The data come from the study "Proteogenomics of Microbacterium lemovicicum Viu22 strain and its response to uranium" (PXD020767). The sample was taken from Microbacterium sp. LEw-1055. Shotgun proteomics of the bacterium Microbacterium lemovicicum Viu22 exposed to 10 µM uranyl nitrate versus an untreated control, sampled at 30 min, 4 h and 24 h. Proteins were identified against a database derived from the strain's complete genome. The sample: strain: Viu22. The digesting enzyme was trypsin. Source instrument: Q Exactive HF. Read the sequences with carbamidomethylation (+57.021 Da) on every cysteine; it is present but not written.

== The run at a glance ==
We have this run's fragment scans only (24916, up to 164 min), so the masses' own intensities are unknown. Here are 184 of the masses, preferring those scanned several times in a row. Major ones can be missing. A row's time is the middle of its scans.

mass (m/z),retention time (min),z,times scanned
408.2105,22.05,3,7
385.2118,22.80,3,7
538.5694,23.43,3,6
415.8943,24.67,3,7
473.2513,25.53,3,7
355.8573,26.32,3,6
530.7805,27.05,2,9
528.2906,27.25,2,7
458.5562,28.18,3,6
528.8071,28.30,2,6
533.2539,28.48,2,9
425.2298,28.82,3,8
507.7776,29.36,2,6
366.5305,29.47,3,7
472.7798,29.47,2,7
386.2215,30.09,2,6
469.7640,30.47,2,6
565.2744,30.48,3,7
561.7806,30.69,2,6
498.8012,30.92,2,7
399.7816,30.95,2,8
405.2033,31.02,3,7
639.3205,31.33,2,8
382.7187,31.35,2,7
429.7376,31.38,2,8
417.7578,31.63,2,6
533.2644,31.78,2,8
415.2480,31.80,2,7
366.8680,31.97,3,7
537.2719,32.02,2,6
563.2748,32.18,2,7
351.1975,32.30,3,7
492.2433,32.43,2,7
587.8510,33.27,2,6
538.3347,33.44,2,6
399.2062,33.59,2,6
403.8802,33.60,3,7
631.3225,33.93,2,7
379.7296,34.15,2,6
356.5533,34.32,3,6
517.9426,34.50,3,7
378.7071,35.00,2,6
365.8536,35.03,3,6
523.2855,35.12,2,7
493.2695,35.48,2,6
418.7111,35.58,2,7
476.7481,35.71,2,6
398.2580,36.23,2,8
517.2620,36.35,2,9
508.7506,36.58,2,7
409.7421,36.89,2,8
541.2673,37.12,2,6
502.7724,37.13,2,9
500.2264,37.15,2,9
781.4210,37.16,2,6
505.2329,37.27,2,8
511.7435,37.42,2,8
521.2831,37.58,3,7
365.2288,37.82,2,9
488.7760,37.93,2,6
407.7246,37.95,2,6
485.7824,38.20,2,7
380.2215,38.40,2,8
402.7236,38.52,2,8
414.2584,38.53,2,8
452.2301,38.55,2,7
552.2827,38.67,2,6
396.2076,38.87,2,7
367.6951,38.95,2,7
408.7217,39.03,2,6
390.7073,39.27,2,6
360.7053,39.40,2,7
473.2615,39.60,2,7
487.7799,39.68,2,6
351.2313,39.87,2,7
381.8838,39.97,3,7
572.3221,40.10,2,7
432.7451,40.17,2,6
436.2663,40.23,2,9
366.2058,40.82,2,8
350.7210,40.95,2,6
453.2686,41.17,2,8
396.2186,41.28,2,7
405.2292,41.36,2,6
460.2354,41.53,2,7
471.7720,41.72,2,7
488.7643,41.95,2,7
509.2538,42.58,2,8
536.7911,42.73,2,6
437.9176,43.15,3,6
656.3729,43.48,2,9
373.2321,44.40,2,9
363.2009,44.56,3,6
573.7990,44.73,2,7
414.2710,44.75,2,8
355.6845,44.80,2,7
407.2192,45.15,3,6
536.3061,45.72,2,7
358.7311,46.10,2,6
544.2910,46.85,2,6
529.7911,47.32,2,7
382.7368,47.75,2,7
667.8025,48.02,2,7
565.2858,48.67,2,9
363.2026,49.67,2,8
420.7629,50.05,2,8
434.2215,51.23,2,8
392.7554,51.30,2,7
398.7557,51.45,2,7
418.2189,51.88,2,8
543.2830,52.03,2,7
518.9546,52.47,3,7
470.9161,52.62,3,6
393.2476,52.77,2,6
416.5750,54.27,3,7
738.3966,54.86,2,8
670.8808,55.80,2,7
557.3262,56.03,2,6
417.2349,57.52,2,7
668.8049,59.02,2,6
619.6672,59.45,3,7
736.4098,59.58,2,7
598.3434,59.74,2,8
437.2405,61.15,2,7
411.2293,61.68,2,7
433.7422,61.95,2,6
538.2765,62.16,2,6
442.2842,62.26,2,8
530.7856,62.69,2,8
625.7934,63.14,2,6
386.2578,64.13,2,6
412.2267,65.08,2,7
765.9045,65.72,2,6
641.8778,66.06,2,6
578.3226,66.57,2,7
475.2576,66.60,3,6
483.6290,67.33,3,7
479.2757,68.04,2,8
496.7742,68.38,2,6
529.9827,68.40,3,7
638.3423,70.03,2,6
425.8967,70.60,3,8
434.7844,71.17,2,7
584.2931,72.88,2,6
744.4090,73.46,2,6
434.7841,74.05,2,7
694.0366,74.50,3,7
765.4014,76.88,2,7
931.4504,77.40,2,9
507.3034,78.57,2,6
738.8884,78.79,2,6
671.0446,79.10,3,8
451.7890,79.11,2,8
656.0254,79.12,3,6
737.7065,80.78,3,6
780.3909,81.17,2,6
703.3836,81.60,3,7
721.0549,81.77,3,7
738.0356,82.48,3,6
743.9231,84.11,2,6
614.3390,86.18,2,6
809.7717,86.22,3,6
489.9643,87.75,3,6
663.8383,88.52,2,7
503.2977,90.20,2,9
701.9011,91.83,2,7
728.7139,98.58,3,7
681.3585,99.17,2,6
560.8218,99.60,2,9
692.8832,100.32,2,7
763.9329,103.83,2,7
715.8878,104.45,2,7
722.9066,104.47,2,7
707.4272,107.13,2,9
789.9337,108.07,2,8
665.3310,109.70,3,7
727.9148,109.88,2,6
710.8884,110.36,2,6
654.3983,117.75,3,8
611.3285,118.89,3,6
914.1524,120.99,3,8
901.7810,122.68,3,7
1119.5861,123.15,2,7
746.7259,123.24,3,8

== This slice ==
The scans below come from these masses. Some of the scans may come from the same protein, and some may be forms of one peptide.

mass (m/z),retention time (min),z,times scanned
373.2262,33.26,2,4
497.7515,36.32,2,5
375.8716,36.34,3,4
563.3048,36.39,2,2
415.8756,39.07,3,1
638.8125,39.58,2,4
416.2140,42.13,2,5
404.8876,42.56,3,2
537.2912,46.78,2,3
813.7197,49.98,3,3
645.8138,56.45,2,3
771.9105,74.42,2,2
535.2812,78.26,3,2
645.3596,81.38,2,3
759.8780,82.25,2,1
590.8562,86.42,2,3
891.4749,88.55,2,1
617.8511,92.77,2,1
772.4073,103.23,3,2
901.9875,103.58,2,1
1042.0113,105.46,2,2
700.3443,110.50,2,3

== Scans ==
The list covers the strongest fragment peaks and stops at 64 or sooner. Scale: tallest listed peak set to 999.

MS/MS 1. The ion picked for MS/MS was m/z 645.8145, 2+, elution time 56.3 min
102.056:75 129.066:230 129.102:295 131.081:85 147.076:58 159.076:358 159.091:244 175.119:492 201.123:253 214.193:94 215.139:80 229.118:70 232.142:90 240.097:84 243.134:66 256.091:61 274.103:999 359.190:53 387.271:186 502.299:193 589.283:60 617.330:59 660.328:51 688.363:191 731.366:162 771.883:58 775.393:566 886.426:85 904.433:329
Assignments: 175.12 y1 | 387.27 y3 | 502.30 y4 | 617.33 y5 | 688.36 y6 | 775.39 y7 | 904.43 y8 | 159.08 b2 | 274.10 b3 | 886.43 y8-H2O | 256.09 b3-H2O | 131.08 a2 | 201.12 int. DL-CO | 215.14 int. LE-CO | 229.12 int. DL | 243.13 int. LE | 102.06 E immonium
Leading candidate: TGDLESADDIVR, 99%

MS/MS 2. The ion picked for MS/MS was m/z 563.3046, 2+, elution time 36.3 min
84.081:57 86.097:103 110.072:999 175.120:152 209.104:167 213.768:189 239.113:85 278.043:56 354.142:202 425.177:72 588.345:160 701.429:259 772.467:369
Assignments: 175.12 y1 | 588.35 y5 | 701.43 y6 | 772.47 y7 | 354.14 b3 | 425.18 b4 | 209.10 int. HA | 239.11 int. TH | 86.10 L/I immonium | 110.07 H immonium
Leading candidate: DTHALSQVVR, 90%
From: a variant or close relative of Ribonuclease J (rnj, A0A2T7WX70, Microbacterium testaceum)

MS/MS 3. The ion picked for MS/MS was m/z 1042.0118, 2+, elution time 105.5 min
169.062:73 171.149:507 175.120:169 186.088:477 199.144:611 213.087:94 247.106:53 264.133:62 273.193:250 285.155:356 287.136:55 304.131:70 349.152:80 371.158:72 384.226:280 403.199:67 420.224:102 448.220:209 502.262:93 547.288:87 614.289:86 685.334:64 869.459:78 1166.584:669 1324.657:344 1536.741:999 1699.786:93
Assignments: 175.12 y1 | 614.29 y4 | 685.33 y5 | 869.46 y7 | 1166.58 y10 | 1324.66 y12 | 1536.74 y14 | 1699.79 y15 | 199.14 b2 | 384.23 b4 | 547.29 b5 | 287.14 y2-NH3 | 171.15 a2 | 186.09 int. GQ | 213.09 int. PD | 285.16 int. VGQ | 349.15 int. GQY | 371.16 int. PDGT | 448.22 int. VGQY
Leading candidate: VVGQYPDGTPAEALAYFER, 99%
From: ATPase (RSA3_12130, A0A147F626, Microbacterium testaceum)

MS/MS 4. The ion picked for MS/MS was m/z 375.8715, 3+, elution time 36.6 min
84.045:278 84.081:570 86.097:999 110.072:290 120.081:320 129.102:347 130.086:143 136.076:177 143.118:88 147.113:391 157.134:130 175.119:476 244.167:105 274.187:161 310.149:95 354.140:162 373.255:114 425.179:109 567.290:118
Same neutral mass as scan 2, in a different charge state and at about the same time. The peaks in common include that scan's b3, b4 and y1.
Assignments: 175.12 y1 | 274.19 y2 | 373.26 y3 | 354.14 b3 | 425.18 b4 | 310.15 int. THA | 84.05 Q-NH3 immonium | 86.10 L/I immonium | 110.07 H immonium
Leading candidate: DTHALSQVVR, 99%
From: a variant or close relative of Ribonuclease J (rnj, A0A2T7WX70, Microbacterium testaceum)

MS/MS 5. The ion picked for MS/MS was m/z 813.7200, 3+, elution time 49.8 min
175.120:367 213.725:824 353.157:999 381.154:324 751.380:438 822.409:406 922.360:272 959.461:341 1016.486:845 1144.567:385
Assignments: 175.12 y1 | 751.38 y7 | 822.41 y8 | 959.46 y9 | 1016.49 y10 | 1144.57 y11 | 381.15 b4 | 922.36 b10 | 353.16 a4
Leading candidate: GADHPSGGDQIFIQGHASPGTYAR, 90%

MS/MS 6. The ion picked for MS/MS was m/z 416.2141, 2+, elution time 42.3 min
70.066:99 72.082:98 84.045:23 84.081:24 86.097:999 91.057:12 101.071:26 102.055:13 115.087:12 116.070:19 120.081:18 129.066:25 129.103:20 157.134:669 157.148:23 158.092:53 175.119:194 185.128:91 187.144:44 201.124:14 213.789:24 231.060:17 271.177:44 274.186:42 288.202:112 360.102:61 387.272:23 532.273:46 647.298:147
Assignments: 175.12 y1 | 288.20 y2 | 532.27 y4 | 647.30 y5 | 185.13 b2 | 158.09 y1-NH3 | 271.18 y2-NH3 | 157.13 a2 | 231.06 int. DD | 360.10 int. DDE | 84.05 E-H2O immonium | 86.10 L/I immonium | 102.06 E immonium
Leading candidate: ALDDELR, 95%
From: a variant or close relative of ATPase (RSA3_12130, A0A147F626, Microbacterium testaceum)

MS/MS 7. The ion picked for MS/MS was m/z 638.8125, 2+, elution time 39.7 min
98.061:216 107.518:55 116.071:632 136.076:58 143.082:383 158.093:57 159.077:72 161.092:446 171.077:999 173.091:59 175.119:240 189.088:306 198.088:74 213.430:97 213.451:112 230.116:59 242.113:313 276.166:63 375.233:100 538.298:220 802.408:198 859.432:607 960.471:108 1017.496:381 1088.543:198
Assignments: 175.12 y1 | 276.17 y2 | 375.23 y3 | 538.30 y4 | 802.41 y6 | 859.43 y7 | 960.47 y8 | 1017.50 y9 | 1088.54 y10 | 189.09 b2 | 158.09 y1-NH3 | 171.08 b2-H2O | 242.11 b3-H2O | 161.09 a2 | 159.08 int. GT | 173.09 int. TA | 136.08 Y immonium
Leading candidate: STAGTGYTYVTR, 99%
From: Large ribosomal subunit protein bL33 (rpmG, A0A147F100, Microbacterium testaceum)

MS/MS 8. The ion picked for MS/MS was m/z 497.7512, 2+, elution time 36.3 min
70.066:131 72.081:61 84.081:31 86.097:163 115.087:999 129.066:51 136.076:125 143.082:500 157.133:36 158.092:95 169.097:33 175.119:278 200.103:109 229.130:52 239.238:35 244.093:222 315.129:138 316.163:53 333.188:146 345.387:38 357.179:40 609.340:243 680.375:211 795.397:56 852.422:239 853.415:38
Assignments: 175.12 y1 | 333.19 y3 | 609.34 y5 | 680.38 y6 | 795.40 y7 | 852.42 y8 | 143.08 b2 | 200.10 b3 | 315.13 b4 | 158.09 y1-NH3 | 229.13 y2-NH3 | 316.16 y3-NH3 | 115.09 a2 | 129.07 int. AG | 244.09 int. AGD | 357.18 int. GDAL | 86.10 L/I immonium | 136.08 Y immonium
Leading candidate: AAGDALYSAR, 99%
From: ATPase (RSA3_12130, A0A147F626, Microbacterium testaceum)

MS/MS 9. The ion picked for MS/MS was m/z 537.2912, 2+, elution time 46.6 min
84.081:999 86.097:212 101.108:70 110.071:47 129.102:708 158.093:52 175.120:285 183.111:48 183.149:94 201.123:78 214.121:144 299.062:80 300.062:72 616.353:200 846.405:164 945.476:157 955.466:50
Assignments: 175.12 y1 | 616.35 y5 | 846.41 y7 | 945.48 y8 | 158.09 y1-NH3 | 101.11 a1 | 84.08 K-NH3 immonium | 86.10 L/I immonium
Leading candidate: KVDDALWAR, 99%
From: ATPase (RSA3_12130, A0A147F626, Microbacterium testaceum)

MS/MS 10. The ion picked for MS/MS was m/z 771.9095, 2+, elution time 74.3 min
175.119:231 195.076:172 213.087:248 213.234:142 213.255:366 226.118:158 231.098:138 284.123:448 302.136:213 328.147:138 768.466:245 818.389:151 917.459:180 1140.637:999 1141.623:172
Assignments: 175.12 y1 | 768.47 y7 | 1140.64 y11 | 231.10 b2 | 302.14 b3 | 213.09 b2-H2O | 284.12 b3-H2O
Leading candidate: [+42.0106]-STATPTSSPIVNGIR, 90%

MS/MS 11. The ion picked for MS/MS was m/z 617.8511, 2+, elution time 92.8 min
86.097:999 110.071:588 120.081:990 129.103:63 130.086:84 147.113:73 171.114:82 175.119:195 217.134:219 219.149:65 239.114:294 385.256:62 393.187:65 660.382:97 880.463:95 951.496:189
Assignments: 175.12 y1 | 385.26 y3 | 660.38 y6 | 880.46 y8 | 951.50 y9 | 171.11 b2 | 86.10 L/I immonium | 120.08 F immonium
Leading candidate: LGIAGYGFAPLR, 99%
From: Peptidase M20 (MTE01_17040, A0A4Y3QLD6, Microbacterium testaceum)

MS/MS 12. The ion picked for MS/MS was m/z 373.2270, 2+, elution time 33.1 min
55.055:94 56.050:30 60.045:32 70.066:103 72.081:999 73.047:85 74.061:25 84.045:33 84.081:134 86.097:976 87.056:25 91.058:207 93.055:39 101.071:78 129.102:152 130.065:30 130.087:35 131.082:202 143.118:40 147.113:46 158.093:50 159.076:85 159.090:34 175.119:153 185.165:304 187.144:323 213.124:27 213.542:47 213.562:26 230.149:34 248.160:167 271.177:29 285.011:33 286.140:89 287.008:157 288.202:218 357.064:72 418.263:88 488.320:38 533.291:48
Assignments: 147.11 y1 | 248.16 y2 | 418.26 y4 | 533.29 y5 | 129.10 y1-H2O | 130.09 y1-NH3 | 230.15 y2-H2O | 185.17 a2 | 286.14 int. IDG | 72.08 V immonium | 74.06 T immonium | 84.08 K-NH3 immonium | 86.10 L/I immonium
Leading candidate: VIDGLTK, 95%
From: Ribonuclease J (rnj, A0A2T7WX70, Microbacterium testaceum)

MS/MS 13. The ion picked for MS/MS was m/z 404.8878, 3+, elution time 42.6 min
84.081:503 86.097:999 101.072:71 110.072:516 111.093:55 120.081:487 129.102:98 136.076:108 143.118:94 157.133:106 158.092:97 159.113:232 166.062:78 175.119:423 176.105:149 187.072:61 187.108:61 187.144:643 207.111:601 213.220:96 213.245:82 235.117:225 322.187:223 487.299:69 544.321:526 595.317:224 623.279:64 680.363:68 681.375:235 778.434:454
Assignments: 175.12 y1 | 487.30 y4 | 544.32 y5 | 681.38 y6 | 778.43 y7 | 187.11 b2 | 158.09 y1-NH3 | 159.11 a2 | 235.12 int. PH | 86.10 L/I immonium | 101.07 Q immonium | 110.07 H immonium | 120.08 F immonium
Leading candidate: VSFTPHGAQLR, 99%

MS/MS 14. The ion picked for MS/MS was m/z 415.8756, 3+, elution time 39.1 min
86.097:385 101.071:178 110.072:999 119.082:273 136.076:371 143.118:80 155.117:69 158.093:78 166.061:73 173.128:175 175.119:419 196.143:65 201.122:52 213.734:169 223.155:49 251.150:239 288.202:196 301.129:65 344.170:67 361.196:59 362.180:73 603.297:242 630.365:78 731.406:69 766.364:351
Assignments: 175.12 y1 | 361.20 y2 | 603.30 y5 | 766.36 y6 | 158.09 y1-NH3 | 344.17 y2-NH3 | 223.16 int. LH-CO | 251.15 int. LH | 301.13 int. HY | 86.10 L/I immonium | 101.07 Q immonium | 110.07 H immonium | 136.08 Y immonium
Leading candidate: TQLHYGGQWR, 90%

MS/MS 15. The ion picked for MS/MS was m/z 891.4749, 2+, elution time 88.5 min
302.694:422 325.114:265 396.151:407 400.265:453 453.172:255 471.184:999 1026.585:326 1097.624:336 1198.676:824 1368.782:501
Assignments: 400.27 y3 | 1026.59 y9 | 1097.62 y10 | 1198.68 y11 | 1368.78 y13 | 471.18 b6 | 325.11 b4-H2O | 396.15 b5-H2O | 453.17 b6-H2O
Leading candidate: [-17.0265]-QGSSAGLTAADLVLDRPK, 90%

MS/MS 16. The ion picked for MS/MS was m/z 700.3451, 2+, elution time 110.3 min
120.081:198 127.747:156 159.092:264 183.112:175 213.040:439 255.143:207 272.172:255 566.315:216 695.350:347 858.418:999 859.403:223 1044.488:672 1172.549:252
Assignments: 272.17 y2 | 566.32 y4 | 695.35 y5 | 858.42 y6 | 1044.49 y7 | 1172.55 y9 | 255.14 y2-NH3 | 120.08 F immonium | 159.09 W immonium
Leading candidate: AGVGAWYEFFPR, 99%
From: Alpha-1,4-glucan:maltose-1-phosphate maltosyltransferase (glgE, A0A147FC18, Microbacterium testaceum)

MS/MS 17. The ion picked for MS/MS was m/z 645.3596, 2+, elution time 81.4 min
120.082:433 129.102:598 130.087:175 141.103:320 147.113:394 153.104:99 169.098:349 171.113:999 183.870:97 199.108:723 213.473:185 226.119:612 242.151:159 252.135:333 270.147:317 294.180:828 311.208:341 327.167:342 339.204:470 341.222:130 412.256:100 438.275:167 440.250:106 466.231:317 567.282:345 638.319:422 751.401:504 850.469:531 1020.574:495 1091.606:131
Assignments: 147.11 y1 | 294.18 y2 | 466.23 y4 | 567.28 y5 | 638.32 y6 | 751.40 y7 | 850.47 y8 | 1020.57 y10 | 1091.61 y11 | 199.11 b2 | 270.15 b3 | 327.17 b4 | 440.25 b5 | 129.10 y1-H2O | 130.09 y1-NH3 | 252.14 b3-H2O | 171.11 a2 | 242.15 a3 | 412.26 a5 | 141.10 int. PA-CO | 169.10 int. PA | 226.12 int. PAG | 339.20 int. PAGL | 438.28 int. PAGLV | 120.08 F immonium
Leading candidate: TPAGLVLATGDFK, 99%
From: Ribonuclease J (rnj, A0A2T7WX70, Microbacterium testaceum)

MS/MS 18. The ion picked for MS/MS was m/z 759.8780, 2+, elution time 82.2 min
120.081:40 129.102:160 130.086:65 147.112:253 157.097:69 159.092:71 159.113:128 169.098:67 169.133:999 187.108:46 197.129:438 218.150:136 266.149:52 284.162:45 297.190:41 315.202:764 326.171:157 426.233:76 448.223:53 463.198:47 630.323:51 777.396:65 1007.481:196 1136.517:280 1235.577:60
Assignments: 147.11 y1 | 218.15 y2 | 315.20 y3 | 630.32 y5 | 777.40 y6 | 1007.48 y8 | 1136.52 y9 | 1235.58 y10 | 187.11 b2 | 284.16 b3 | 129.10 y1-H2O | 130.09 y1-NH3 | 297.19 y3-H2O | 426.23 y4-H2O | 169.10 b2-H2O | 266.15 b3-H2O | 159.11 a2 | 169.13 int. PV-CO | 197.13 int. PV | 326.17 int. PVE | 463.20 int. EFW | 120.08 F immonium | 159.09 W immonium
Leading candidate: VSPVETEFWEPAK, 99%

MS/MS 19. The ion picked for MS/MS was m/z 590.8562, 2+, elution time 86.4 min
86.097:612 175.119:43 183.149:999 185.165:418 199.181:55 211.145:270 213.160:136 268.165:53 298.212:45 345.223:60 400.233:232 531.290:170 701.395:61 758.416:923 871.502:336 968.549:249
Assignments: 175.12 y1 | 345.22 y3 | 531.29 y5 | 701.40 y7 | 758.42 y8 | 871.50 y9 | 968.55 y10 | 213.16 b2 | 185.17 a2 | 183.15 int. IP-CO | 211.15 int. IP | 268.17 int. PLG | 86.10 L/I immonium
Leading candidate: VIPLGGLGEIGR, 75%; VIPIGGLGEIGR, 20%
Leucine and isoleucine cannot be told apart here.
From: a variant or close relative of Ribonuclease J (rnj, A0A2T7WX70, Microbacterium testaceum)

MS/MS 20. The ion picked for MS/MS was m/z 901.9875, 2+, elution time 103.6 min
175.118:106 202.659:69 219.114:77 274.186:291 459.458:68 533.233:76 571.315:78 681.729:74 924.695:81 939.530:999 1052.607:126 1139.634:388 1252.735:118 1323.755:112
Assignments: 175.12 y1 | 274.19 y2 | 571.32 y5 | 939.53 y9 | 1052.61 y10 | 1139.63 y11 | 1252.74 y12 | 1323.76 y13 | 533.23 b6-H2O | 219.11 int. FA
Leading candidate: SGSTFALSLPTGLPAEVR, 90%

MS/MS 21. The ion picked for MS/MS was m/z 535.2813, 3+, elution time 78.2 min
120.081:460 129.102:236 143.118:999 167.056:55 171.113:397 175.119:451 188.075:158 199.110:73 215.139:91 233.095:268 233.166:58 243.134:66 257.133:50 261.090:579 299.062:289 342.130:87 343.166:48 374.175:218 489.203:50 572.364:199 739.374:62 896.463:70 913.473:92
Assignments: 175.12 y1 | 572.36 y5 | 913.47 y8 | 171.11 b2 | 896.46 y8-NH3 | 143.12 a2 | 215.14 int. EL-CO | 233.10 int. ME-CO | 243.13 int. EL | 261.09 int. ME | 342.13 int. PED | 374.18 int. MEL | 120.08 F immonium
Leading candidate: AVMELFPEDAGLRR, 90%

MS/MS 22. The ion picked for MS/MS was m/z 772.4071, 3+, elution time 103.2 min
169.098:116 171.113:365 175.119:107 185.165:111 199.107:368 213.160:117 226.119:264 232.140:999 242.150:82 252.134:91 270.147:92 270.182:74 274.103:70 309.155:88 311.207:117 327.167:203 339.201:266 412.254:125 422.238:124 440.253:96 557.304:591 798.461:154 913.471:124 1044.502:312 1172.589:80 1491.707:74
Relative to scan 17, this peptide measures about 1025.49 Da heavier. The peaks in common include that scan's b2, b3, b4 and b5. Shifted by that mass: scan 17's y1 to 1172.59 (y10 here), y4 to 1491.71 (y13 here).
Assignments: 175.12 y1 | 232.14 y2 | 557.30 y5 | 798.46 y7 | 913.47 y8 | 1044.50 y9 | 1172.59 y10 | 1491.71 y13 | 199.11 b2 | 270.15 b3 | 327.17 b4 | 440.25 b5 | 252.13 b3-H2O | 309.16 b4-H2O | 422.24 b5-H2O | 171.11 a2 | 242.15 a3 | 412.25 a5 | 169.10 int. PA | 185.17 int. LV-CO | 213.16 int. LV | 226.12 int. PAG | 270.18 int. GLV | 274.10 int. TGD | 339.20 int. QLP
Leading candidate: TPAGLVLATGDFKMDQLPLDGR, 99%
From: Ribonuclease J (rnj, A0A2T7WX70, Microbacterium testaceum)

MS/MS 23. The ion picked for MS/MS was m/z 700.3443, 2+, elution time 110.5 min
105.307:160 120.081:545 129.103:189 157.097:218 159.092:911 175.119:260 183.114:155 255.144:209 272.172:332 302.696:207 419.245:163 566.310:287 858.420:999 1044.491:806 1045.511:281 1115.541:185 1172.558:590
The same precursor as scan 16 and at about the same time. Recurring here: scan 16's y2, y4, y6, y7 and y9.
Assignments: 175.12 y1 | 272.17 y2 | 419.25 y3 | 566.31 y4 | 858.42 y6 | 1044.49 y7 | 1115.54 y8 | 1172.56 y9 | 255.14 y2-NH3 | 129.10 int. GV-CO | 157.10 int. GV | 120.08 F immonium | 159.09 W immonium
Leading candidate: AGVGAWYEFFPR, 99%
From: Alpha-1,4-glucan:maltose-1-phosphate maltosyltransferase (glgE, A0A147FC18, Microbacterium testaceum)

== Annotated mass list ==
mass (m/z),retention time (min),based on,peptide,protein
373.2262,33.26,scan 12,VIDGLTK,rnj
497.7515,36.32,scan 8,AAGDALYSAR,ATPase (A0A147F626)
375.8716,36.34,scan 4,DTHALSQVVR,a variant or close relative of rnj
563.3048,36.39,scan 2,DTHALSQVVR,a variant or close relative of rnj
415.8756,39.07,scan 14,TQLHYGGQWR,-
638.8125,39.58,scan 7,STAGTGYTYVTR,rpmG
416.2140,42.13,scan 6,ALDDELR,a variant or close relative of ATPase (A0A147F626)
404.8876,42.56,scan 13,VSFTPHGAQLR,-
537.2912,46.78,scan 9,KVDDALWAR,ATPase (A0A147F626)
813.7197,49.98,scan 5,GADHPSGGDQIFIQGHASPGTYAR,-
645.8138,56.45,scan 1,TGDLESADDIVR,-
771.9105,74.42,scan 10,[+42.0106]-STATPTSSPIVNGIR,-
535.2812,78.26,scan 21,AVMELFPEDAGLRR,-
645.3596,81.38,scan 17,TPAGLVLATGDFK,rnj
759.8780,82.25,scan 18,VSPVETEFWEPAK,-
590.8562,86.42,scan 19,VIPLGGLGEIGR (I or L uncertain),a variant or close relative of rnj
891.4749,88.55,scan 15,[-17.0265]-QGSSAGLTAADLVLDRPK,-
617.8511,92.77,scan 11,LGIAGYGFAPLR,Peptidase M20 (A0A4Y3QLD6)
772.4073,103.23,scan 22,TPAGLVLATGDFKMDQLPLDGR,rnj
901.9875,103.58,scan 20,SGSTFALSLPTGLPAEVR,-
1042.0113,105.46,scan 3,VVGQYPDGTPAEALAYFER,ATPase (A0A147F626)
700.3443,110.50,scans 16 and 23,AGVGAWYEFFPR,glgE

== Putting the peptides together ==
- Scans 2, 4, 12, 17, 19 and 22: 5 peptides of Ribonuclease J (rnj, A0A2T7WX70, Microbacterium testaceum) or of its close relatives.
- Scans 3, 6, 8 and 9: 4 peptides of ATPase (RSA3_12130, A0A147F626, Microbacterium testaceum) or of its close relatives.